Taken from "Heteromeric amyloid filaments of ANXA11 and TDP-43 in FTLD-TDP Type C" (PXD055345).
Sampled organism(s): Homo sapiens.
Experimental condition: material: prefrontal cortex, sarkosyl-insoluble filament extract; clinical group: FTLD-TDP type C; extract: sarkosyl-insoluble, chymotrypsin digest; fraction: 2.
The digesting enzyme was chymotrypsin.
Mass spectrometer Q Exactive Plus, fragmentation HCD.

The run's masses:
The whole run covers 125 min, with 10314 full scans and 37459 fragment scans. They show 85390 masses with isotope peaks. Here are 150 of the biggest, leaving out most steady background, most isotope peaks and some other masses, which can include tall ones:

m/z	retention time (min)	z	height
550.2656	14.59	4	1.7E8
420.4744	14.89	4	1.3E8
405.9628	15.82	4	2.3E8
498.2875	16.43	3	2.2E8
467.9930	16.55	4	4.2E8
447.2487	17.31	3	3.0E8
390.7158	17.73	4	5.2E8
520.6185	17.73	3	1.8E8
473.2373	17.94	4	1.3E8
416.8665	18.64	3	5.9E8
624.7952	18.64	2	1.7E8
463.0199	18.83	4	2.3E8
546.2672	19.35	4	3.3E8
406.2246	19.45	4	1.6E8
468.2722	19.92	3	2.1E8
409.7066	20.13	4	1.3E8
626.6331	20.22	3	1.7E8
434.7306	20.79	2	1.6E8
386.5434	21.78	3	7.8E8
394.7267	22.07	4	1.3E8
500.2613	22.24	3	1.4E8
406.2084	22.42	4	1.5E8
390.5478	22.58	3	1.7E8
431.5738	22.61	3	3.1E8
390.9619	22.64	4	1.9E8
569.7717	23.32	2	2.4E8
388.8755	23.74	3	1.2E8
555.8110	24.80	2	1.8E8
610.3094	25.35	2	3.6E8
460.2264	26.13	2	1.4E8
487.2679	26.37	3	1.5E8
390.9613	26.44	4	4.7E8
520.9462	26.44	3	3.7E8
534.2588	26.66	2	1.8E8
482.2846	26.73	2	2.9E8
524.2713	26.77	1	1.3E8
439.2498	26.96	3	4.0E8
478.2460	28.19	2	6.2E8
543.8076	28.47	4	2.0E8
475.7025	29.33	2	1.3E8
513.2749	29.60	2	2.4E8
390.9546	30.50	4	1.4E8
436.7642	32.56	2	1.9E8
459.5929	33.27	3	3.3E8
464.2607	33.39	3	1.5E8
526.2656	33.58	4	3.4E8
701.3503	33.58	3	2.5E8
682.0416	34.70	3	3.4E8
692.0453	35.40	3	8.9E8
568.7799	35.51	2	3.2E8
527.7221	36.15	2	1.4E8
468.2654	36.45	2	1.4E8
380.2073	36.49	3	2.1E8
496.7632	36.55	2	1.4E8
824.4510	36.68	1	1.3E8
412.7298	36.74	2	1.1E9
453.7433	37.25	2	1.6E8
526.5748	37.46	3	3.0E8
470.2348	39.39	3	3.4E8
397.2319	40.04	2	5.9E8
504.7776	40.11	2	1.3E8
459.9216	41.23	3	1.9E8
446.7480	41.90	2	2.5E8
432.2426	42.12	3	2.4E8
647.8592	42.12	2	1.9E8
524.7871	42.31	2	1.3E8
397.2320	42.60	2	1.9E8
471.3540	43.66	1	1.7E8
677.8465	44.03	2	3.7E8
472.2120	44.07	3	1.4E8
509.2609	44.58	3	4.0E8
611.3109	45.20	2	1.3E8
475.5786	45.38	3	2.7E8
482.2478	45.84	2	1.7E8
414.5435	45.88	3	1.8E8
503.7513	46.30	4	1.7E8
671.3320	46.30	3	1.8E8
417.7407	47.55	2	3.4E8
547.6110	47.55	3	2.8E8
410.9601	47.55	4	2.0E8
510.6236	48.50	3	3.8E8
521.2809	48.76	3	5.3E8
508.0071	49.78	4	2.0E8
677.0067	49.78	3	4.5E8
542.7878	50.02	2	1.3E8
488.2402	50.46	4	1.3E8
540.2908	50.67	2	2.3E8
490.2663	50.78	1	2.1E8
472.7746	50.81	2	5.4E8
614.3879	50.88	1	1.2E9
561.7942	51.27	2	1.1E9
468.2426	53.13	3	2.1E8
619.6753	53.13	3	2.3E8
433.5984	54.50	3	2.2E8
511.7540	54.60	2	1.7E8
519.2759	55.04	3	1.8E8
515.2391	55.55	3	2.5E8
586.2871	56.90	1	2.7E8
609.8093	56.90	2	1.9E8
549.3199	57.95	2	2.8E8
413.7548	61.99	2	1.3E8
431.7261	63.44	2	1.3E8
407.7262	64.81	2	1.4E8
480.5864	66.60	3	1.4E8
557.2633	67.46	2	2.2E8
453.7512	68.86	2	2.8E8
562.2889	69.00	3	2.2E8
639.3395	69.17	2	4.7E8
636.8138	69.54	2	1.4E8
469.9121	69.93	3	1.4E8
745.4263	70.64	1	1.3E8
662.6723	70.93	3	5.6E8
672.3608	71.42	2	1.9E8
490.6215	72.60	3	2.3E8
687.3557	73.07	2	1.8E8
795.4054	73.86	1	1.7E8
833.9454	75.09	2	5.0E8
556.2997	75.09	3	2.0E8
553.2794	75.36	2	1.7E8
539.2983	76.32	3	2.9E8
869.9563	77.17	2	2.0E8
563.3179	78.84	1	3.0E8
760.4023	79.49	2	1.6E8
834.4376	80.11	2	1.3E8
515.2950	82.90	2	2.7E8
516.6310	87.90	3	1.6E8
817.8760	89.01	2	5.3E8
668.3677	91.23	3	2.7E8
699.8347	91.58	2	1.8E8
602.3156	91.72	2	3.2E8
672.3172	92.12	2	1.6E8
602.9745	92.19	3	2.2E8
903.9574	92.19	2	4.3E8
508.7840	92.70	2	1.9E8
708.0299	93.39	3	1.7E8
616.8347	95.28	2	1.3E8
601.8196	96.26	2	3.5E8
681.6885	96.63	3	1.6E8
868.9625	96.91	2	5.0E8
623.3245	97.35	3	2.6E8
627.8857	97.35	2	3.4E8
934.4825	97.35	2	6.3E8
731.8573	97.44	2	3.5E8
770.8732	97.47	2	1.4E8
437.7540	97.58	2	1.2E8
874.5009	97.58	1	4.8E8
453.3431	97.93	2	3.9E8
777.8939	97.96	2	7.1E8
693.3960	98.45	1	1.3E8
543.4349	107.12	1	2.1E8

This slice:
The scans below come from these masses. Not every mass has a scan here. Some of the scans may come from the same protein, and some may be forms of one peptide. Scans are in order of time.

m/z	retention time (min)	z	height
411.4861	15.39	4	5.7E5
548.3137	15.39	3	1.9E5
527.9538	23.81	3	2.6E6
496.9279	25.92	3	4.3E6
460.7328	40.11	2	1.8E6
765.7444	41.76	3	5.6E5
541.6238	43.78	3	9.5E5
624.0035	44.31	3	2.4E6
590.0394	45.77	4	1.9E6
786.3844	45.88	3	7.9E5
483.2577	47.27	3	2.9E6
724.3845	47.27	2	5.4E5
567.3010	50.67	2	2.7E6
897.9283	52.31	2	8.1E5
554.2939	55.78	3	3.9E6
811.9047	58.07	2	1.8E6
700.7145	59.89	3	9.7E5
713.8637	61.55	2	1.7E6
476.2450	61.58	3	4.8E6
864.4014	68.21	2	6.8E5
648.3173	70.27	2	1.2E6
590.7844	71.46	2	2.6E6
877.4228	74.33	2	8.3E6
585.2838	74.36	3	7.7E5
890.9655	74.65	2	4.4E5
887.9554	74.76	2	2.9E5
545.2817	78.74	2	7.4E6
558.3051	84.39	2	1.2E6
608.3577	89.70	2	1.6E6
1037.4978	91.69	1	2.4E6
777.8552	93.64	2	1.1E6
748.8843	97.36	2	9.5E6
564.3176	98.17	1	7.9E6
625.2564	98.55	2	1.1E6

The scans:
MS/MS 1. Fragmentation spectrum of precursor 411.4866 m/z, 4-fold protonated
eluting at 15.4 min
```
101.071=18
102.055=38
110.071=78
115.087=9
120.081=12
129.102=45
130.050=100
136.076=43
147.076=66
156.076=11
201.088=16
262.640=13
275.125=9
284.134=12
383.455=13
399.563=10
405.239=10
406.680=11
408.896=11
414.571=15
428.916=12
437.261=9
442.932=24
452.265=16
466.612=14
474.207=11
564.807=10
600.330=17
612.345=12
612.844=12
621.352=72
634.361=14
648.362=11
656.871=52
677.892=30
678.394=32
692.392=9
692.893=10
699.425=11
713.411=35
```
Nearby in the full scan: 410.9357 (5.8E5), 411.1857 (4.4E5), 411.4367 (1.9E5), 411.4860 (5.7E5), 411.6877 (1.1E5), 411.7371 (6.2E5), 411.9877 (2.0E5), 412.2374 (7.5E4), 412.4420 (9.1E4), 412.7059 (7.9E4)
Call: KARNTKKEGDLIAAQ, strong, 90%
Ion assignments: {"101.071": "immonium Q", "102.055": "immonium E", "130.050": "y1-NH3+", "147.076": "y1+", "201.088": "y2-NH3+", "414.571": "b11+++", "452.265": "b12+++", "564.807": "b10++", "612.844": "b11-NH3++", "621.352": "b11++", "677.892": "b12++", "678.394": "b12++ M+1", "699.425": "b6+", "713.411": "b13++"}

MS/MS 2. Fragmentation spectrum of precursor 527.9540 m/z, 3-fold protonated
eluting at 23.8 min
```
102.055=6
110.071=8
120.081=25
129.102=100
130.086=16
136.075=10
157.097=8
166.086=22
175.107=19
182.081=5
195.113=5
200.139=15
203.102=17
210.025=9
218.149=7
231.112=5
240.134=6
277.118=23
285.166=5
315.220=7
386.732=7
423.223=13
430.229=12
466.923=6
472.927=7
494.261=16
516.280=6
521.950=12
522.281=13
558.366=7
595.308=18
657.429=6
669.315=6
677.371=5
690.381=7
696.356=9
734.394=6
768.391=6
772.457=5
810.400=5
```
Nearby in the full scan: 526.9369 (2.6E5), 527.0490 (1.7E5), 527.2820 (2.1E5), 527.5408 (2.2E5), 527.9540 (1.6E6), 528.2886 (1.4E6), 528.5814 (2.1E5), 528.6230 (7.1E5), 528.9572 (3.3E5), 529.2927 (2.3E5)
Call: TTKKVVDNTTAKEF, very strong, 99%
Ion assignments: {"102.055": "immonium E", "120.081": "immonium F", "157.097": "b3-H2O++", "166.086": "y1+", "175.107": "a2+", "200.139": "internal AK", "203.102": "b2+", "277.118": "y2-H2O+", "386.732": "b7++", "423.223": "y3+", "430.229": "internal TAKE", "494.261": "y4+", "521.950": "precursor-H2O+++", "522.281": "precursor-NH3+++", "558.366": "b5+", "595.308": "y5+", "657.429": "b6+", "690.381": "y12++", "696.356": "y6+", "772.457": "b7+", "810.400": "y7+"}

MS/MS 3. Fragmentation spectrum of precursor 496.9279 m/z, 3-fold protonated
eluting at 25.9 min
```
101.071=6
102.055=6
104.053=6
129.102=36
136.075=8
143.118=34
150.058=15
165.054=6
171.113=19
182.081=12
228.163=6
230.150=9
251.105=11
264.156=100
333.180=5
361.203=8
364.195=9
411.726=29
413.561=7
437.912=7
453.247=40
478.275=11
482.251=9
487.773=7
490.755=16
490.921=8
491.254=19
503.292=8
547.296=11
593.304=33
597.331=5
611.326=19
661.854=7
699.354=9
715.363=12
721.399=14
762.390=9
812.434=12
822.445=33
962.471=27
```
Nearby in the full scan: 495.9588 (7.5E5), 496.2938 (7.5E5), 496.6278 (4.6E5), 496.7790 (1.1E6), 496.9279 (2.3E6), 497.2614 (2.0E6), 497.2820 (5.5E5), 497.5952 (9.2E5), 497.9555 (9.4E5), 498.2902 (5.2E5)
Call: RRVDAENRLQTM, strong, 90%
Ion assignments: {"101.071": "immonium Q", "102.055": "immonium E", "104.053": "immonium M", "150.058": "y1+", "251.105": "y2+", "264.156": "b4++", "364.195": "b6++", "490.755": "b8-NH3++", "490.921": "precursor-H2O+++", "491.254": "precursor-NH3+++", "547.296": "b9-NH3++", "611.326": "b10-NH3++", "661.854": "b11-NH3++", "762.390": "y6+", "962.471": "y8+"}

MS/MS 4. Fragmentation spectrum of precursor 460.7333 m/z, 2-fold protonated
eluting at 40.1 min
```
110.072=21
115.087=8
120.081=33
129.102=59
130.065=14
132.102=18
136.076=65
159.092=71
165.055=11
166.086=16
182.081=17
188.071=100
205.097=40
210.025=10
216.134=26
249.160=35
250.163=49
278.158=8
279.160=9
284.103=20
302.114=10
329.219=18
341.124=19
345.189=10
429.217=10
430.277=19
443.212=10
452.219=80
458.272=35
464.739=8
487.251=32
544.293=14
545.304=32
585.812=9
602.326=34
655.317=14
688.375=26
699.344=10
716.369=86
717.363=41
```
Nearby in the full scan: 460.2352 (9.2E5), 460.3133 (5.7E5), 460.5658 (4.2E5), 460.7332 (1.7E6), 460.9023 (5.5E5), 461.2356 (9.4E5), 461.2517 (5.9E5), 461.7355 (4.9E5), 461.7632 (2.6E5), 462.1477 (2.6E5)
Call: RTSISGNW, very strong, 99%
Ion assignments: {"159.092": "immonium W", "205.097": "y1+", "302.114": "y2-NH3+", "345.189": "b3+", "430.277": "a4+", "452.219": "precursor-NH3++", "458.272": "b4+", "545.304": "b5+", "602.326": "b6+", "688.375": "a7+", "699.344": "b7-NH3+", "716.369": "b7+"}

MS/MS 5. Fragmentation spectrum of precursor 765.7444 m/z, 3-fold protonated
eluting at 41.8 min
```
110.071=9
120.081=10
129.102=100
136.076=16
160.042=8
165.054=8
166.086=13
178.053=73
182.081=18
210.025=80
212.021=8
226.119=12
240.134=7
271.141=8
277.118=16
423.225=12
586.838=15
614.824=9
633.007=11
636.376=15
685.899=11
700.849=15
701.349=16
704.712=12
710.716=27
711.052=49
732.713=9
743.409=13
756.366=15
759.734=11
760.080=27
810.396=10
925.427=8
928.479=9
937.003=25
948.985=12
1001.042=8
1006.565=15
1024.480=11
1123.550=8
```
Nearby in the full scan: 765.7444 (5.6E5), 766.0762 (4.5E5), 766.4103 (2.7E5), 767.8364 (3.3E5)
Relative to scan 2, the neutral mass is about 713.37 Da heavier. Shared peaks include that scan's y1+, y3+ and y7+. Shifted by that mass, divided by the ion's charge: scan 2's b7++ to 743.409 (b14++ here).
Call: VGNKSDLTTKKVVDNTTAKEF, strong, 90%
Ion assignments: {"120.081": "immonium F", "129.102": "a2+", "166.086": "y1+", "271.141": "b3+", "277.118": "y2-H2O+", "423.225": "y3+", "586.838": "b11++", "636.376": "b12++", "685.899": "b13++", "743.409": "b14++", "759.734": "precursor-H2O+++", "760.080": "precursor-NH3+++", "810.396": "y7+", "925.427": "y8+", "928.479": "b18-NH3++", "937.003": "b18++", "948.985": "y17++", "1001.042": "b19++", "1024.480": "y9+", "1123.550": "y10+"}

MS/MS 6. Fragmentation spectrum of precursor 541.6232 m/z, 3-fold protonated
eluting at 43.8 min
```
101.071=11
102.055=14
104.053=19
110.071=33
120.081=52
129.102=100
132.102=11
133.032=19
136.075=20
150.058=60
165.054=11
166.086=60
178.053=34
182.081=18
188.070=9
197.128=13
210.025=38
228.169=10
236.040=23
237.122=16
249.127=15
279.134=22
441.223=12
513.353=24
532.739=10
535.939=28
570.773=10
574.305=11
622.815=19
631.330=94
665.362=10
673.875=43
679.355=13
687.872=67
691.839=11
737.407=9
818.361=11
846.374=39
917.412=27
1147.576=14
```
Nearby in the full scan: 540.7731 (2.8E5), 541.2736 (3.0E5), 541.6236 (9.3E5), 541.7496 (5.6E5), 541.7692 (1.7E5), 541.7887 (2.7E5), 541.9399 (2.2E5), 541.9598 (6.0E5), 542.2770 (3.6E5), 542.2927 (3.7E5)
Call: VKELKEHGPENIVM, strong, 90%
Ion assignments: {"102.055": "immonium E", "104.053": "immonium M", "110.071": "immonium H", "150.058": "y1+", "228.169": "b2+", "249.127": "y2+", "574.305": "b10++", "622.815": "b11-NH3++", "631.330": "b11++", "679.355": "b12-NH3++", "687.872": "b12++", "737.407": "b13++"}

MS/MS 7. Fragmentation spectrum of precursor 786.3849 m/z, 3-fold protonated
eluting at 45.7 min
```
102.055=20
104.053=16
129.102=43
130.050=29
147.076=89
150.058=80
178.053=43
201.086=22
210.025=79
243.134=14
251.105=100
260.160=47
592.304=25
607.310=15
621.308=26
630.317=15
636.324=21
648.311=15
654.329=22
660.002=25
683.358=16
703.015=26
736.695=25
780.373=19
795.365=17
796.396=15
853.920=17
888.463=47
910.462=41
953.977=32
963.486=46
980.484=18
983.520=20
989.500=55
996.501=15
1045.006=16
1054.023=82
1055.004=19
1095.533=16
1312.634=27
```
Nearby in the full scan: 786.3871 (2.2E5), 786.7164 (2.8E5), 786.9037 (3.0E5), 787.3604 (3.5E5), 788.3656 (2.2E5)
Call: DLRSHGETKVKNPEDLSAETM, strong, 90%
Ion assignments: {"102.055": "immonium E", "104.053": "immonium M", "150.058": "y1+", "201.086": "internal AE", "251.105": "y2+", "648.311": "b6-H2O+", "683.358": "b12++", "780.373": "precursor-H2O+++", "795.365": "b7+", "796.396": "b14++", "853.920": "b15++", "910.462": "b16++", "953.977": "b17++", "980.484": "b18-H2O++", "989.500": "b18++", "1045.006": "b19-H2O++", "1054.023": "b19++", "1095.533": "b20-H2O++"}

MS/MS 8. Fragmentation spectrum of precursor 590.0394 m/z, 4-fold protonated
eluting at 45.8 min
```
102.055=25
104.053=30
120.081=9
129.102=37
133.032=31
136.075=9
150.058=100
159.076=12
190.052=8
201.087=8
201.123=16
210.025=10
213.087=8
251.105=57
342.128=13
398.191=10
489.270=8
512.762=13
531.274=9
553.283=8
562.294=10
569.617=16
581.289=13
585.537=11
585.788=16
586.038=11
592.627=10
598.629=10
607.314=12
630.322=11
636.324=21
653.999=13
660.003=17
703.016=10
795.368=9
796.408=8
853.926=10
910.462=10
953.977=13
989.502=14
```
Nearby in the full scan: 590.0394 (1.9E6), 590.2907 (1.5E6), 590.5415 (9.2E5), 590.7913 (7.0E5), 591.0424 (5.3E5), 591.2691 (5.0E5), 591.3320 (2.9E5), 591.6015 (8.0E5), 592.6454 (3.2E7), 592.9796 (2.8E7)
Same neutral mass as scan 7, at another charge and at about the same time. The peaks in common include that scan's b7+, b14++, b15++, b16++, b17++, b18++, y1+ and y2+.
Call: DLRSHGETKVKNPEDLSAETM, very strong, 99%
Ion assignments: {"102.055": "immonium E", "104.053": "immonium M", "150.058": "y1+", "159.076": "internal SA", "201.087": "internal AE", "201.123": "a2+", "251.105": "y2+", "342.128": "internal PED", "398.191": "b7++", "512.762": "b9++", "531.274": "b14+++", "553.283": "b10-H2O++", "562.294": "b10++", "569.617": "b15+++", "585.537": "precursor-H2O++++", "585.788": "precursor-NH3++++", "586.038": "precursor-NH3++++ M+1", "607.314": "b16+++", "636.324": "b17+++", "660.003": "b18+++", "703.016": "b19+++", "795.368": "b7+", "796.408": "b14++", "853.926": "b15++", "910.462": "b16++", "953.977": "b17++", "989.502": "b18++"}

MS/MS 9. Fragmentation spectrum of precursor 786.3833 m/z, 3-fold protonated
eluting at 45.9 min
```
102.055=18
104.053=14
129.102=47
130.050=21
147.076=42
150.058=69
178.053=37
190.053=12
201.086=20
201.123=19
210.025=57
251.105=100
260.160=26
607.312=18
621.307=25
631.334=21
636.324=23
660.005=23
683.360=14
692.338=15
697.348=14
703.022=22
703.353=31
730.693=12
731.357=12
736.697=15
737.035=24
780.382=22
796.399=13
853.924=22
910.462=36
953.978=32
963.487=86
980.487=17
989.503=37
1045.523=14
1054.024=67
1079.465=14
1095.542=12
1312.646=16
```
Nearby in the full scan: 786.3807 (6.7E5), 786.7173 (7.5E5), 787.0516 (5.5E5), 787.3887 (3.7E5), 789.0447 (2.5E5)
The same neutral mass as scan 8, at another charge and at about the same time. Shared peaks include that scan's b14++, b15++, b16++, b17++, b18++, y1+ and y2+.
Call: DLRSHGETKVKNPEDLSAETM, strong, 90%
Ion assignments: {"102.055": "immonium E", "104.053": "immonium M", "150.058": "y1+", "201.086": "internal AE", "201.123": "a2+", "251.105": "y2+", "683.360": "b12++", "731.357": "y13++", "780.382": "precursor-H2O+++", "796.399": "b14++", "853.924": "b15++", "910.462": "b16++", "953.978": "b17++", "980.487": "b18-H2O++", "989.503": "b18++", "1045.523": "b19-NH3++", "1054.024": "b19++", "1095.542": "b20-H2O++"}

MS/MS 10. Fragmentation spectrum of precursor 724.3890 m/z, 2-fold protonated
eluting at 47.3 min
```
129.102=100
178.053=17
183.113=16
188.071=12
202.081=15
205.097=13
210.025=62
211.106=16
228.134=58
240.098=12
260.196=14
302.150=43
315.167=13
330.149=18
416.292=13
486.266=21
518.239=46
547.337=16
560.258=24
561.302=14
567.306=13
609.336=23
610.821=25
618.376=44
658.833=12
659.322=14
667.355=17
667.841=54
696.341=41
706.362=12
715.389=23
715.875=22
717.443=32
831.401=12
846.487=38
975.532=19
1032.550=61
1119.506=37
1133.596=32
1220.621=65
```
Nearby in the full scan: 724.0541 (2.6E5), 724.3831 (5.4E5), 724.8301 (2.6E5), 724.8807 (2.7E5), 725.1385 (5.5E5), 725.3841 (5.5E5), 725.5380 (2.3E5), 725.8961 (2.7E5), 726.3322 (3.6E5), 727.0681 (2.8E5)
Call: INSTGEEVAMRKL, strong, 90%
Ion assignments: {"202.081": "internal NS", "211.106": "b2-NH3+", "228.134": "b2+", "260.196": "y2+", "315.167": "b3+", "416.292": "y3+", "547.337": "y4+", "567.306": "y10++", "610.821": "y11++", "618.376": "y5+", "658.833": "b12++", "659.322": "y12-NH3++", "667.841": "y12++", "715.875": "precursor-NH3++", "717.443": "y6+", "846.487": "y7+", "975.532": "y8+", "1032.550": "y9+", "1133.596": "y10+", "1220.621": "y11+"}

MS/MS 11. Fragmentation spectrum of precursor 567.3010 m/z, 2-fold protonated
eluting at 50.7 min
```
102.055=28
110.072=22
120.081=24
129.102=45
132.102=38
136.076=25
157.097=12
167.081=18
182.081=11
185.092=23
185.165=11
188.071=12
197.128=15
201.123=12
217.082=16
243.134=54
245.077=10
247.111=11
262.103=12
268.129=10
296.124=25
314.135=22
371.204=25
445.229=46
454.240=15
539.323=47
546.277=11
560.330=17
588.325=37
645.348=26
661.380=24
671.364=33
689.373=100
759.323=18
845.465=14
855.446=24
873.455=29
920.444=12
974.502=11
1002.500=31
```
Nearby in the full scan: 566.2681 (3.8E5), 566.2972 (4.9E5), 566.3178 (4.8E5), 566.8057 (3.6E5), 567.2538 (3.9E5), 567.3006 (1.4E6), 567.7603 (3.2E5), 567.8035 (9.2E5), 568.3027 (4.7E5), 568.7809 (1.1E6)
Call: FRQGVTPSEL, very strong, 99%
Ion assignments: {"102.055": "immonium E", "120.081": "immonium F", "129.102": "internal GV-CO", "132.102": "y1+", "157.097": "internal GV", "167.081": "internal PS-H2O", "185.092": "internal PS", "201.123": "internal VT", "217.082": "internal SE", "243.134": "y2-H2O+", "296.124": "internal PSE-H2O", "314.135": "internal PSE", "445.229": "y4+", "546.277": "y5+", "560.330": "a5+", "588.325": "b5+", "645.348": "y6+", "661.380": "a6+", "671.364": "b6-H2O+", "689.373": "b6+", "845.465": "a8+", "855.446": "b8-H2O+", "873.455": "b8+", "974.502": "a9+", "1002.500": "b9+"}

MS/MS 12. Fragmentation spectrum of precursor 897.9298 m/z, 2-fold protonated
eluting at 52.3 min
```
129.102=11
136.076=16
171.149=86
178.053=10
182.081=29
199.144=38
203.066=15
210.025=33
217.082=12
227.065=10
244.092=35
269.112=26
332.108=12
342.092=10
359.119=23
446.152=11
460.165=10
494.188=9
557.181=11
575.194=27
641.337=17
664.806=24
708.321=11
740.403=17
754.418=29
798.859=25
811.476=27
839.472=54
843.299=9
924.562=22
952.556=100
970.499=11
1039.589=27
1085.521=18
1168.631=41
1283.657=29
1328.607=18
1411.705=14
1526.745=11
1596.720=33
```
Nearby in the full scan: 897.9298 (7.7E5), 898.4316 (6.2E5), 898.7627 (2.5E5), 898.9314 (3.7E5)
Call: VVPRSSNVLSEDQDSY, very strong, 99%
Ion assignments: {"136.076": "immonium Y", "171.149": "a2+", "182.081": "y1+", "199.144": "b2+", "203.066": "internal DS", "217.082": "internal SE", "244.092": "internal DQ", "269.112": "y2+", "332.108": "internal SED", "359.119": "internal DQD", "446.152": "internal DQDS", "460.165": "internal SEDQ", "494.188": "y4-H2O+", "641.337": "internal PRSSNV", "740.403": "b7+", "798.859": "y14++", "811.476": "a8+", "839.472": "b8+", "843.299": "y7+", "924.562": "a9+", "952.556": "b9+", "1039.589": "b10+", "1168.631": "b11+", "1283.657": "b12+", "1411.705": "b13+", "1526.745": "b14+", "1596.720": "y14+"}

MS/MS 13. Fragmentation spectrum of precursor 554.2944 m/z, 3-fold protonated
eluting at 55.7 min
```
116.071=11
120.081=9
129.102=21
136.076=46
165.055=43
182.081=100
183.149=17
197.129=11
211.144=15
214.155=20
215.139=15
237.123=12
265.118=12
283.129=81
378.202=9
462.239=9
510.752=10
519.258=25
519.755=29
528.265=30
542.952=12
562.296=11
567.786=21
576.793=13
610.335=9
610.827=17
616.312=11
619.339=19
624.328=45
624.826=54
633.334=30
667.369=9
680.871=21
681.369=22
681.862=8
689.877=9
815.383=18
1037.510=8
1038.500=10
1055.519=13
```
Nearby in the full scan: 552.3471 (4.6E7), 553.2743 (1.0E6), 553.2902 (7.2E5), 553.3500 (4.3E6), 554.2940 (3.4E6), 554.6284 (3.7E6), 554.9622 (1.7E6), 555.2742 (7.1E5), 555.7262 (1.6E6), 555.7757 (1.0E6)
Call: QIKRQNGDDPLLTY, strong, 90%
Ion assignments: {"136.076": "immonium Y", "182.081": "y1+", "183.149": "internal PL-CO", "197.129": "internal LT-H2O", "211.144": "internal PL", "214.155": "a2+", "215.139": "internal LT", "265.118": "y2-H2O+", "283.129": "y2+", "378.202": "y3-H2O+", "462.239": "b8-NH3++", "519.258": "b9-H2O++", "519.755": "b9-NH3++", "528.265": "b9++", "567.786": "b10-H2O++", "576.793": "b10++", "624.328": "b11-H2O++", "624.826": "b11-NH3++", "633.334": "b11++", "680.871": "b12-H2O++", "681.369": "b12-NH3++", "689.877": "b12++", "1037.510": "b9-H2O+", "1038.500": "b9-NH3+", "1055.519": "b9+"}

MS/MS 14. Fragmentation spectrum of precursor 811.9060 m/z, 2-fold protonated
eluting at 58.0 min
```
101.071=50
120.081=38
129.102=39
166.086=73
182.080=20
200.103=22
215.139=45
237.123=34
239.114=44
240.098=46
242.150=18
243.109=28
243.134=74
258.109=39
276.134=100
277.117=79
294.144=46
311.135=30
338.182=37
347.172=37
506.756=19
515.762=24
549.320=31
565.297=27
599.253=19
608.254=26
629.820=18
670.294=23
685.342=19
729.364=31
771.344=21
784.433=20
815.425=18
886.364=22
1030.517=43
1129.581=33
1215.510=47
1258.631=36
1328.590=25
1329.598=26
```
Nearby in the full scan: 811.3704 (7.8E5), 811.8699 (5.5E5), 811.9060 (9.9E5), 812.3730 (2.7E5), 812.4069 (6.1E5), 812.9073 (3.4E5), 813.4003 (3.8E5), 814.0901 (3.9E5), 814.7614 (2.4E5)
Call: LETSAKNATNVEQAF, very strong, 99%
Ion assignments: {"101.071": "immonium Q", "120.081": "immonium F", "166.086": "y1+", "215.139": "a2+", "237.123": "y2+", "243.134": "b2+", "347.172": "y3-H2O+", "506.756": "b10-H2O++", "515.762": "b10++", "565.297": "b11++", "629.820": "b12++", "729.364": "b14++", "815.425": "b8+", "1030.517": "b10+", "1129.581": "b11+", "1258.631": "b12+"}
Apparently also in the isolation window: THVTC(cam)ATDTNNIQF, charge 2, m/z 811.37; its peaks: b2+ 239.114, y2+ 294.144, b3+ 338.182, b6+ 670.294, b7+ 771.344, b11+ 1215.510, b12+ 1328.590

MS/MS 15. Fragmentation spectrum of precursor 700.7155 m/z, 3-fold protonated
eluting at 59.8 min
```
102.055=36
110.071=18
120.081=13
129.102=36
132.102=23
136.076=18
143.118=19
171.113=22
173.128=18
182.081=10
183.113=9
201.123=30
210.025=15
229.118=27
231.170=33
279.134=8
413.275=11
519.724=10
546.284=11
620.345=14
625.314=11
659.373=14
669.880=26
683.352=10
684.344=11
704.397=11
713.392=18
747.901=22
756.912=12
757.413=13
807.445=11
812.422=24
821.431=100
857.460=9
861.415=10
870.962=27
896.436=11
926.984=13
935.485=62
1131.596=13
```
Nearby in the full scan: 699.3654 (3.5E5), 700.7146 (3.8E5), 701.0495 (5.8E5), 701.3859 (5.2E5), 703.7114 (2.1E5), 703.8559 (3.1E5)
Call: TVVKRQAQSPSGVSSEVEVL, strong, 90%
Ion assignments: {"102.055": "immonium E", "132.102": "y1+", "173.128": "a2+", "183.113": "b2-H2O+", "201.123": "b2+", "229.118": "internal EV", "231.170": "y2+", "620.345": "b12++", "669.880": "b13++", "713.392": "b14++", "747.901": "b15-H2O++", "756.912": "b15++", "757.413": "b15++ M+1", "812.422": "b16-H2O++", "821.431": "b16++", "870.962": "b17++", "926.984": "b18-NH3++", "935.485": "b18++"}

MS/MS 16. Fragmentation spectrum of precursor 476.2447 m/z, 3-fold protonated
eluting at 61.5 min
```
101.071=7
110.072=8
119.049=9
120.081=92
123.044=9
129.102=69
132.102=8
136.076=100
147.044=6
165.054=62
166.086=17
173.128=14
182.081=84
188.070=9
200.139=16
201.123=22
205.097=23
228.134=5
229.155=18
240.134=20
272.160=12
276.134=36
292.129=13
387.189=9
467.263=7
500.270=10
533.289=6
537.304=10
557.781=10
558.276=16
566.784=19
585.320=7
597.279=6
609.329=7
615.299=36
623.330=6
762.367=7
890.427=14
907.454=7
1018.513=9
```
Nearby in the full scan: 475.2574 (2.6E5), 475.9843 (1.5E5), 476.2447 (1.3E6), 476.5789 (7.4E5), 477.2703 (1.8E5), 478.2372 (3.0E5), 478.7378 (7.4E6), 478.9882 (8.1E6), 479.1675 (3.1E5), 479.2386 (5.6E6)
Call: KEELDFQKNIY, very strong, 99%
Ion assignments: {"101.071": "immonium Q", "120.081": "immonium F", "136.076": "immonium Y", "182.081": "y1+", "200.139": "internal NI-CO", "228.134": "internal NI", "240.134": "b2-H2O+", "276.134": "internal FQ", "387.189": "b3+", "500.270": "b4+", "537.304": "y4+", "557.781": "b9-H2O++", "558.276": "b9-NH3++", "566.784": "b9++", "615.299": "b5+", "623.330": "b10++", "762.367": "b6+", "890.427": "b7+", "1018.513": "b8+"}

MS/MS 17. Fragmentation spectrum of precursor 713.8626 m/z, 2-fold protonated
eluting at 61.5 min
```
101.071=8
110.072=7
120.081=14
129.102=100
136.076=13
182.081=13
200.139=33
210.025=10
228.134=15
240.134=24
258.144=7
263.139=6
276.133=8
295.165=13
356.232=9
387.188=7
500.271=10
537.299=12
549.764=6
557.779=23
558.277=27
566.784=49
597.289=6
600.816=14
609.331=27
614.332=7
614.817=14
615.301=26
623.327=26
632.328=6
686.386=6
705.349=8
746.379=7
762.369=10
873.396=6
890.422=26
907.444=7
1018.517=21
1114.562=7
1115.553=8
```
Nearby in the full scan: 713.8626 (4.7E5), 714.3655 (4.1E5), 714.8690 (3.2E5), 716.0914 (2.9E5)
Same neutral mass as scan 16, at another charge and at about the same time. The peaks in common include that scan's b5+, b6+, b7+, b8+, b9++, b10++, y1+ and y4+.
Call: KEELDFQKNIY, very strong, 99%
Ion assignments: {"101.071": "immonium Q", "120.081": "immonium F", "136.076": "immonium Y", "182.081": "y1+", "200.139": "internal NI-CO", "228.134": "internal NI", "240.134": "b2-H2O+", "258.144": "b2+", "276.133": "internal FQ", "295.165": "y2+", "356.232": "internal KNI", "387.188": "b3+", "500.271": "b4+", "537.299": "y4+", "557.779": "b9-H2O++", "558.277": "b9-NH3++", "566.784": "b9++", "597.289": "b5-H2O+", "614.817": "b10-NH3++", "615.301": "b5+", "623.327": "b10++", "705.349": "precursor-NH3++", "762.369": "b6+", "873.396": "b7-NH3+", "890.422": "b7+", "1018.517": "b8+"}

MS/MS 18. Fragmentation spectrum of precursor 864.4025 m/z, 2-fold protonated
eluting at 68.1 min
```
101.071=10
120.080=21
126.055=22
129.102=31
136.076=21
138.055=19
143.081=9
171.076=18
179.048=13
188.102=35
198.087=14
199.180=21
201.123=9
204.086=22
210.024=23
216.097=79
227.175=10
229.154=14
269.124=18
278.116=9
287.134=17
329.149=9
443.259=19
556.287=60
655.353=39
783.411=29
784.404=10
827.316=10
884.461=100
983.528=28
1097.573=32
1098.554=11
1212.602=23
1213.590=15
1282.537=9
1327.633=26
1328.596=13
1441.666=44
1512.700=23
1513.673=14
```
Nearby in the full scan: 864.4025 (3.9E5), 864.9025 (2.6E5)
Call: NTANDDNVTQVRAFY, very strong, 99%
Ion assignments: {"101.071": "immonium Q", "120.080": "immonium F", "136.076": "immonium Y", "188.102": "a2+", "198.087": "b2-H2O+", "201.123": "internal VT", "216.097": "b2+", "269.124": "b3-H2O+", "287.134": "b3+", "329.149": "y2+", "556.287": "y4+", "655.353": "y5+", "783.411": "y6+", "827.316": "b8-NH3+", "884.461": "y7+", "983.528": "y8+", "1097.573": "y9+", "1212.602": "y10+", "1327.633": "y11+", "1441.666": "y12+", "1512.700": "y13+"}

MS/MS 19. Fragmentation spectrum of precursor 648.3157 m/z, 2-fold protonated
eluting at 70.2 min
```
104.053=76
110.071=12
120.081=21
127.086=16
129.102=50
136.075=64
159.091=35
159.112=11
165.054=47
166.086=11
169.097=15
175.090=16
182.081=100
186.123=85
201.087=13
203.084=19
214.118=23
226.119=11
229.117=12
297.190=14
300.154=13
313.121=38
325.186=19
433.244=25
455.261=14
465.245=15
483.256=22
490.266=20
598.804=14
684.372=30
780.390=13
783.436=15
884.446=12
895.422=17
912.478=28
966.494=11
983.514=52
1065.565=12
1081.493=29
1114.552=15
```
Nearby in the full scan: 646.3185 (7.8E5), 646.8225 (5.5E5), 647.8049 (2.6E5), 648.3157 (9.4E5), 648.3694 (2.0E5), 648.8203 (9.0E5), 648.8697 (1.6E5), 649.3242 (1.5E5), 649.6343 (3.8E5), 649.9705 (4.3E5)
Call: AKDVGNVVEAMY, strong, 90%
Ion assignments: {"104.053": "immonium M", "136.075": "immonium Y", "175.090": "internal AM-CO", "182.081": "y1+", "186.123": "internal NV-CO", "201.087": "internal EA", "203.084": "internal AM", "214.118": "internal NV", "229.117": "internal VE", "300.154": "internal VEA", "313.121": "y2+", "483.256": "b10-H2O++", "684.372": "b7+", "783.436": "b8+", "912.478": "b9+", "966.494": "b10-NH3+", "983.514": "b10+", "1114.552": "b11+"}

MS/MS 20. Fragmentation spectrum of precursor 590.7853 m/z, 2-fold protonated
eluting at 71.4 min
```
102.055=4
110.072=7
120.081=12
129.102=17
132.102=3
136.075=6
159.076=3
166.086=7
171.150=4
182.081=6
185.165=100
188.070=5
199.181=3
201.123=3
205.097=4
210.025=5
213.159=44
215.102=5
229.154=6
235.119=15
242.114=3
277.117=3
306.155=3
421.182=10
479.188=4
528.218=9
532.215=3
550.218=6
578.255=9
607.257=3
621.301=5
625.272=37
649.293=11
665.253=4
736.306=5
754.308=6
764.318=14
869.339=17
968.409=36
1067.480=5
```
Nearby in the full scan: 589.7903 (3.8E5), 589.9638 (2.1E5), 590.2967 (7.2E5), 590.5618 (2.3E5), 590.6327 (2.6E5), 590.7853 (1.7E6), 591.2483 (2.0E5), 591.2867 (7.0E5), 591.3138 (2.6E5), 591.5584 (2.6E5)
Call: LVVDEPHADW, very strong, 99%
Ion assignments: {"102.055": "immonium E", "110.072": "immonium H", "185.165": "a2+", "205.097": "y1+", "213.159": "b2+", "215.102": "internal VD", "235.119": "internal PH", "306.155": "internal PHA", "421.182": "internal PHAD", "479.188": "internal DEPH", "528.218": "y4+", "607.257": "y5-H2O+", "625.272": "y5+", "736.306": "y6-H2O+", "754.308": "y6+", "869.339": "y7+", "968.409": "y8+", "1067.480": "y9+"}

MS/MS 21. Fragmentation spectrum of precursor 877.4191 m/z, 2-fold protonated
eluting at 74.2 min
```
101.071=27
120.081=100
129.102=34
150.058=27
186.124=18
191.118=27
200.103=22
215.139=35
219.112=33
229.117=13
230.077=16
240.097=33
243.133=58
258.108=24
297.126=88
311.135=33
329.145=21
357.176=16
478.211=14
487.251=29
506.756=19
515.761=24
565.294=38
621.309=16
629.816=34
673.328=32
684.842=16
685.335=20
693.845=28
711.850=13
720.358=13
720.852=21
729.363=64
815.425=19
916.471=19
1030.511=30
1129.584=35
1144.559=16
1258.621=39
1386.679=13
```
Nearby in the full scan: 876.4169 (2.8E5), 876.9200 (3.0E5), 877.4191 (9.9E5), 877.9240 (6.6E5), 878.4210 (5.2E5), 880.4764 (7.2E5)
Against scan 14, the neutral mass is about 131.03 Da heavier. The peaks in common include scan 14's b8+, b10+, b10++, b11+, b11++, b12+, b12++ and b14++.
Call: LETSAKNATNVEQAFM, strong, 90%
Ion assignments: {"101.071": "immonium Q", "120.081": "immonium F", "150.058": "y1+", "191.118": "internal AF-CO", "200.103": "internal QA", "215.139": "a2+", "219.112": "internal AF", "229.117": "internal VE", "240.097": "internal EQ-H2O", "243.133": "b2+", "258.108": "internal EQ", "297.126": "y2+", "311.135": "internal EQA-H2O", "329.145": "internal EQA", "357.176": "internal VEQ", "478.211": "y4-H2O+", "506.756": "b10-H2O++", "515.761": "b10++", "565.294": "b11++", "629.816": "b12++", "684.842": "b13-H2O++", "685.335": "b13-NH3++", "693.845": "b13++", "720.358": "b14-H2O++", "720.852": "b14-NH3++", "729.363": "b14++", "815.425": "b8+", "916.471": "b9+", "1030.511": "b10+", "1129.584": "b11+", "1258.621": "b12+", "1386.679": "b13+"}

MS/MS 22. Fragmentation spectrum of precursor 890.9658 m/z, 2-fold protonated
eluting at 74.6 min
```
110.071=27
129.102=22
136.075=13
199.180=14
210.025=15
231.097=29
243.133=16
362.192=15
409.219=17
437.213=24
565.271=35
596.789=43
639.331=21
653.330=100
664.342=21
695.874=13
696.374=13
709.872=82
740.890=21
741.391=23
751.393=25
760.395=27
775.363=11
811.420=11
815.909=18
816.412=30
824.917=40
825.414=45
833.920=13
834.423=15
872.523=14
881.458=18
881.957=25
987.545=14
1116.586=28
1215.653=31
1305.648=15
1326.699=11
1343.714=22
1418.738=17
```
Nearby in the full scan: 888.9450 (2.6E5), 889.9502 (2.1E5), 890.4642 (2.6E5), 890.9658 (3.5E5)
Call: IGEHQVEDRQLITEL isolated at M+1, very strong, 99%
Ion assignments: {"110.071": "immonium H", "231.097": "internal TE", "243.133": "y2-H2O+", "362.192": "y3+", "409.219": "a4+", "437.213": "b4+", "565.271": "b5+", "596.789": "b10++", "653.330": "b11++", "664.342": "b6+", "709.872": "b12++", "740.890": "y12++", "741.391": "y12++ M+1", "751.393": "b13-H2O++", "760.395": "b13++", "815.909": "b14-H2O++", "816.412": "b14-H2O++ M+1", "824.917": "b14++", "825.414": "y14-NH3++", "833.920": "y14++", "834.423": "y14++ M+1", "872.523": "y7+", "881.458": "precursor-H2O++", "881.957": "precursor-NH3++", "987.545": "y8+", "1116.586": "y9+", "1215.653": "y10+", "1305.648": "b11+", "1326.699": "y11-NH3+", "1343.714": "y11+", "1418.738": "b12+"}

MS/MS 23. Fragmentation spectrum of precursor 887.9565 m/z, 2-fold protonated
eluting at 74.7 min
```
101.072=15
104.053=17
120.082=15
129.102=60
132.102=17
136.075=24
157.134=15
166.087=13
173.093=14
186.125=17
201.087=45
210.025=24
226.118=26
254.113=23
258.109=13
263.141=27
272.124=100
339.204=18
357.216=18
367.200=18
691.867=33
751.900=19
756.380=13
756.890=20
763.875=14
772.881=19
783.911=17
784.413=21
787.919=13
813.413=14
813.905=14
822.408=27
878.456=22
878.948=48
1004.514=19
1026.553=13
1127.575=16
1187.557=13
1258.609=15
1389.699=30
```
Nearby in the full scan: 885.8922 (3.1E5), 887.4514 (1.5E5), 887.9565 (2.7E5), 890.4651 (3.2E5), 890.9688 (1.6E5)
Call: EAALGEAKKQLQDEML isolated at M+1, very strong, 99%
Ion assignments: {"101.072": "immonium Q", "104.053": "immonium M", "132.102": "y1+", "173.093": "a2+", "201.087": "b2+", "254.113": "b3-H2O+", "258.109": "internal GEA", "263.141": "y2+", "272.124": "b3+", "367.200": "b4-H2O+", "691.867": "b13++", "751.900": "y13++", "756.380": "b14++", "878.456": "precursor-H2O++", "878.948": "precursor-NH3++", "1004.514": "y8+", "1026.553": "b10+", "1389.699": "y12+"}

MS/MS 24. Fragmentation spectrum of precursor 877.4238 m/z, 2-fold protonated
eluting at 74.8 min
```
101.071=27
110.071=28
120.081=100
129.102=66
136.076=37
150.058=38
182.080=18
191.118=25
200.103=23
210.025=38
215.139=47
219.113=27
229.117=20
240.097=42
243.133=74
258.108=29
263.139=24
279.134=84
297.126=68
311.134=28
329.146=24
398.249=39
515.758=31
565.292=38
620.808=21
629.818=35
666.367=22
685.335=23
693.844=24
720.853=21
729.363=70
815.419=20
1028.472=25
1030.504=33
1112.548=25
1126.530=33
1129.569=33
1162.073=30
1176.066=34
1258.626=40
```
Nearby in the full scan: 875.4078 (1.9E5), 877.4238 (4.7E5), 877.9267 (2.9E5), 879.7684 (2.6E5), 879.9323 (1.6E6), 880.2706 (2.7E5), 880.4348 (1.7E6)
The same precursor as scan 21. The peaks in common include scan 21's b11+, b11++, b12+, b12++, b13++, b14++, y1+ and y2+.
Call: LETSAKNATNVEQAFM, very strong, 99%
Ion assignments: {"101.071": "immonium Q", "120.081": "immonium F", "150.058": "y1+", "191.118": "internal AF-CO", "200.103": "internal QA", "215.139": "a2+", "219.113": "internal AF", "229.117": "internal VE", "240.097": "internal EQ-H2O", "243.133": "b2+", "258.108": "internal EQ", "297.126": "y2+", "311.134": "internal EQA-H2O", "329.146": "internal EQA", "515.758": "b10++", "565.292": "b11++", "620.808": "b12-H2O++", "629.818": "b12++", "685.335": "b13-NH3++", "693.844": "b13++", "720.853": "b14-NH3++", "729.363": "b14++", "815.419": "b8+", "1030.504": "b10+", "1112.548": "b11-NH3+", "1129.569": "b11+", "1258.626": "b12+"}

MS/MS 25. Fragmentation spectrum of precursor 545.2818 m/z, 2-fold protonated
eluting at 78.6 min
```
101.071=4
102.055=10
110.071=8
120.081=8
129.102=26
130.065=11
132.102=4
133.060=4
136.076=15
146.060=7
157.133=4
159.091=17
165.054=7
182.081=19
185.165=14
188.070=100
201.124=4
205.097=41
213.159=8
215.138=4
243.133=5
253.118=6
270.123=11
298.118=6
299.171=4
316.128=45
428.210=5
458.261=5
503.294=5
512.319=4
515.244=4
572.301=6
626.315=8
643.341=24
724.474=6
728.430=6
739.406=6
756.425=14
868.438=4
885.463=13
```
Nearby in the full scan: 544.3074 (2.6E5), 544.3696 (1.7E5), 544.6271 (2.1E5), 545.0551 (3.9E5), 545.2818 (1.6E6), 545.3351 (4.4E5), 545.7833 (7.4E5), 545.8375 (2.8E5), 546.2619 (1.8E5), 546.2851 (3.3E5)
Call: KSLENAIEW, very strong, 99%
Ion assignments: {"102.055": "immonium E", "159.091": "immonium W", "205.097": "y1+", "299.171": "internal NAI", "316.128": "y2-H2O+", "428.210": "internal LENA", "458.261": "b4+", "572.301": "b5+", "626.315": "b6-NH3+", "643.341": "b6+", "728.430": "a7+", "756.425": "b7+", "868.438": "b8-NH3+", "885.463": "b8+"}

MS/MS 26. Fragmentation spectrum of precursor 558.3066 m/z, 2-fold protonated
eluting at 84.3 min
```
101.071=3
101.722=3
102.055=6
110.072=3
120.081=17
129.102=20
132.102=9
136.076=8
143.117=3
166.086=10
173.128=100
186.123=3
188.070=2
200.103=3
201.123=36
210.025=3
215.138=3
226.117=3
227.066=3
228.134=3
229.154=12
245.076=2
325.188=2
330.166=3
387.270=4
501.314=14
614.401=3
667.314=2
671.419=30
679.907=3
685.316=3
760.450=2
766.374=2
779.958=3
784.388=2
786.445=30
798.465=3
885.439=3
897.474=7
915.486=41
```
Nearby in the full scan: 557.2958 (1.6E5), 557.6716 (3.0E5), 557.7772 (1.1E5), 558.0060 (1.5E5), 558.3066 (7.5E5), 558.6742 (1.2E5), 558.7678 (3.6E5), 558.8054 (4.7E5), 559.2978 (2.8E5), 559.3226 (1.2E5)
Call: SLEDGLNRVL, very strong, 99%
Ion assignments: {"102.055": "immonium E", "132.102": "y1+", "173.128": "a2+", "201.123": "b2+", "227.066": "internal ED-H2O", "228.134": "internal LN", "245.076": "internal ED", "330.166": "b3+", "387.270": "y3+", "501.314": "y4+", "614.401": "y5+", "671.419": "y6+", "786.445": "y7+", "885.439": "b8+", "897.474": "y8-H2O+", "915.486": "y8+"}

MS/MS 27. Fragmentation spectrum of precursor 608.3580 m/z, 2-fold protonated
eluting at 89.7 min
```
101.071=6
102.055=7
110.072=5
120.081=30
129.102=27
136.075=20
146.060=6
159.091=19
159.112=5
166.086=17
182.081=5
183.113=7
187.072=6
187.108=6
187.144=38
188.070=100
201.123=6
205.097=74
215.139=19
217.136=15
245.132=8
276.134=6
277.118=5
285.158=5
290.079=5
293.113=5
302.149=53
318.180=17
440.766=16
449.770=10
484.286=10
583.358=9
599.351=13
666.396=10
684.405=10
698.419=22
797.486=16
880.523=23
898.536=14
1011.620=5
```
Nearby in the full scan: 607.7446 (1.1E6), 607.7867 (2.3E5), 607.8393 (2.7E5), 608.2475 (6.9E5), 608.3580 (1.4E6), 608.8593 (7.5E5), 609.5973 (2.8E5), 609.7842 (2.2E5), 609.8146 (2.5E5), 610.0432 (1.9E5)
Call: TLKAGQVVTIW, very strong, 99%
Ion assignments: {"101.071": "immonium Q", "159.091": "immonium W", "183.113": "internal VT-H2O", "187.144": "a2+", "201.123": "internal VT", "205.097": "y1+", "215.139": "b2+", "285.158": "internal GQV", "318.180": "y2+", "440.766": "b9-H2O++", "449.770": "b9++", "599.351": "b6+", "698.419": "b7+", "797.486": "b8+", "880.523": "b9-H2O+", "898.536": "b9+", "1011.620": "b10+"}

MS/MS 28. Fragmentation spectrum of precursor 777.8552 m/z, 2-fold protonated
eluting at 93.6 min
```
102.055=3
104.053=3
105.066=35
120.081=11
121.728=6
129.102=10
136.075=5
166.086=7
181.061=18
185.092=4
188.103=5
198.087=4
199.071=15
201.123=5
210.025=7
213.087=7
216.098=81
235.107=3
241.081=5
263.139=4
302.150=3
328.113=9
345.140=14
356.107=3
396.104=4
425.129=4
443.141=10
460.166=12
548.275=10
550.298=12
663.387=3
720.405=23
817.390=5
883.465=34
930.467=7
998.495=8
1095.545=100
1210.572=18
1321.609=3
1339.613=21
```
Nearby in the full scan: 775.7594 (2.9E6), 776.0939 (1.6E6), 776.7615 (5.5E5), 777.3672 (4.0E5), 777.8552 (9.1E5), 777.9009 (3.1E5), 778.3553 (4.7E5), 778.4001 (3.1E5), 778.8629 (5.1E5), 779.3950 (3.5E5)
Call: SQEDPDYGIRDLF, very strong, 99%
Ion assignments: {"102.055": "immonium E", "120.081": "immonium F", "136.075": "immonium Y", "166.086": "y1+", "185.092": "internal DP-CO", "188.103": "a2+", "198.087": "b2-H2O+", "199.071": "b2-NH3+", "213.087": "internal DP", "216.098": "b2+", "328.113": "b3-NH3+", "345.140": "b3+", "443.141": "b4-NH3+", "460.166": "b4+", "548.275": "y9++", "550.298": "y4+", "663.387": "y5+", "720.405": "y6+", "883.465": "y7+", "998.495": "y8+", "1095.545": "y9+", "1210.572": "y10+", "1321.609": "y11-H2O+", "1339.613": "y11+"}

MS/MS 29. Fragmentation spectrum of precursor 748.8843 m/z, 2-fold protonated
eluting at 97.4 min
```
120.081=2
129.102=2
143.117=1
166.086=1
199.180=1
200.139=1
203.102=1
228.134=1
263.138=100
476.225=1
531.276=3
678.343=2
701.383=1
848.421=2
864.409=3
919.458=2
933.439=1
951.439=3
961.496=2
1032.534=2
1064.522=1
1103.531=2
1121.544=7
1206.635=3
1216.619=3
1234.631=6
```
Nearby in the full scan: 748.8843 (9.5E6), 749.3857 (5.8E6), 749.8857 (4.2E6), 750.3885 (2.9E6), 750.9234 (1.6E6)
Call: TTAKEFADSLGIPF, very strong, 99%
Ion assignments: {"120.081": "immonium F", "166.086": "y1+", "200.139": "internal AK", "203.102": "b2+", "263.138": "y2+", "476.225": "b9++", "531.276": "b5+", "678.343": "b6+", "864.409": "b8+", "951.439": "b9+", "1064.522": "b10+", "1103.531": "b11-H2O+", "1121.544": "b11+", "1206.635": "a12+", "1216.619": "b12-H2O+", "1234.631": "b12+"}

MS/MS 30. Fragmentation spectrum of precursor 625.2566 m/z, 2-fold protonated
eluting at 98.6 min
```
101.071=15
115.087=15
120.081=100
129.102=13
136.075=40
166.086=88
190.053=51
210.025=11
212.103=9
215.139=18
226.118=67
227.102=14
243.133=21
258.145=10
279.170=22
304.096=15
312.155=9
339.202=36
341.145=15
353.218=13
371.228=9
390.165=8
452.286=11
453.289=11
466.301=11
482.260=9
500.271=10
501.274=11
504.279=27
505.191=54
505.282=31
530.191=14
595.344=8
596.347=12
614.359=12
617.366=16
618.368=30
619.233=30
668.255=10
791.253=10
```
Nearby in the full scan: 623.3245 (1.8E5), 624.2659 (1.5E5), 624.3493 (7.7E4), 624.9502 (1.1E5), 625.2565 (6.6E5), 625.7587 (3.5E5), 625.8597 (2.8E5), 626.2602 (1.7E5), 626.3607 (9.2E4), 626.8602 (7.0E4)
Call: (ac)-M(ox)NPEYDYLF, very strong, 99%
Ion assignments: {"120.081": "immonium F", "136.075": "immonium Y", "166.086": "y1+", "190.053": "b1+", "279.170": "y2+", "304.096": "b2+", "341.145": "internal NPE", "390.165": "internal PEY", "505.191": "internal PEYD", "530.191": "b4+", "668.255": "internal PEYDY", "791.253": "b6-NH3+"}

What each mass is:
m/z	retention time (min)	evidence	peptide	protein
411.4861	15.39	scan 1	KARNTKKEGDLIAAQ	LMNA
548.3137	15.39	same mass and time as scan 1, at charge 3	KARNTKKEGDLIAAQ	LMNA
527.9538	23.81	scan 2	TTKKVVDNTTAKEF	RAB1B (or a close relative)
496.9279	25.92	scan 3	RRVDAENRLQTM	LMNA
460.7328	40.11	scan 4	RTSISGNW	SYN2 (or a close relative)
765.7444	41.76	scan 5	VGNKSDLTTKKVVDNTTAKEF	RAB1B (or a close relative)
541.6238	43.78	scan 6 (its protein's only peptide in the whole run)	VKELKEHGPENIVM	RAB31 (rests on one peptide)
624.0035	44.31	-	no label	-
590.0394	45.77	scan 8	DLRSHGETKVKNPEDLSAETM	PPME1
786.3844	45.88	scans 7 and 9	DLRSHGETKVKNPEDLSAETM	PPME1
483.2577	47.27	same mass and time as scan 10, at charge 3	INSTGEEVAMRKL	LMNA
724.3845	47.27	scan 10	INSTGEEVAMRKL	LMNA
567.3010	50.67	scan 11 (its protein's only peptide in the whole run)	FRQGVTPSEL	TECPR1 (rests on one peptide)
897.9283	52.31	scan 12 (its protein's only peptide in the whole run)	VVPRSSNVLSEDQDSY	ATP6V1C1 (rests on one peptide)
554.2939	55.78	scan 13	QIKRQNGDDPLLTY	LMNA
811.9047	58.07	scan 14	LETSAKNATNVEQAF	RAB1B (or a close relative)
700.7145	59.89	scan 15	TVVKRQAQSPSGVSSEVEVL	PPFIA4 (or a close relative)
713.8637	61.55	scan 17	KEELDFQKNIY	LMNA
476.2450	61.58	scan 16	KEELDFQKNIY	LMNA
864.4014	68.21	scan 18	NTANDDNVTQVRAFY	CAT
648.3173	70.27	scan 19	AKDVGNVVEAMY	PPME1
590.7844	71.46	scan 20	LVVDEPHADW	SYN2
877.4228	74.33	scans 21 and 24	LETSAKNATNVEQAFM	RAB1B (or a close relative)
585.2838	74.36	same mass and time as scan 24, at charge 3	LETSAKNATNVEQAFM	RAB1B (or a close relative)
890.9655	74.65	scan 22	IGEHQVEDRQLITEL isolated at M+1	SYN2
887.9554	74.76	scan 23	EAALGEAKKQLQDEML isolated at M+1	LMNA
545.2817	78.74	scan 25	KSLENAIEW	PPME1
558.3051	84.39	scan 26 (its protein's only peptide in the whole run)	SLEDGLNRVL	NUDT16L1 (rests on one peptide)
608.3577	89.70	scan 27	TLKAGQVVTIW	LMNA
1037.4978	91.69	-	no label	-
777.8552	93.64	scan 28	SQEDPDYGIRDLF	CAT
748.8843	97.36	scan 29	TTAKEFADSLGIPF	RAB1B (or a close relative)
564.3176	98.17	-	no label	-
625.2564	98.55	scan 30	(ac)-M(ox)NPEYDYLF	RAB1B (or a close relative)

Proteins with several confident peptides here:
- Scans 1, 3, 10, 13, 16, 17, 23 and 27: 7 peptides of Prelamin-A/C (LMNA, P02545). These scans cover residues 117-131, 173-211, 468-481, 488-498 and 531-543 of its 664 residues.
- Scans 2, 5, 14, 21, 24, 29 and 30: 6 peptides of Ras-related protein Rab-1B (RAB1B, Q9H0U4). These scans cover residues 1-9 and 119-163 of its 201 residues. Each could also come from a close relative.
- Scans 4, 20 and 22: 3 peptides of Synapsin-2 (SYN2, Q92777). These scans cover residues 117-126, 328-335 and 395-409 of its 582 residues. 1 of the peptides could also come from a close relative.
- Scans 7, 8, 9, 19 and 25: 3 peptides of Protein phosphatase methylesterase 1 (PPME1, Q9Y570). These scans cover residues 111-143 and 206-214 of its 386 residues.
- Scans 18 and 28: 2 peptides of Catalase (CAT, P04040). These scans cover residues 254-266 and 433-447 of its 527 residues.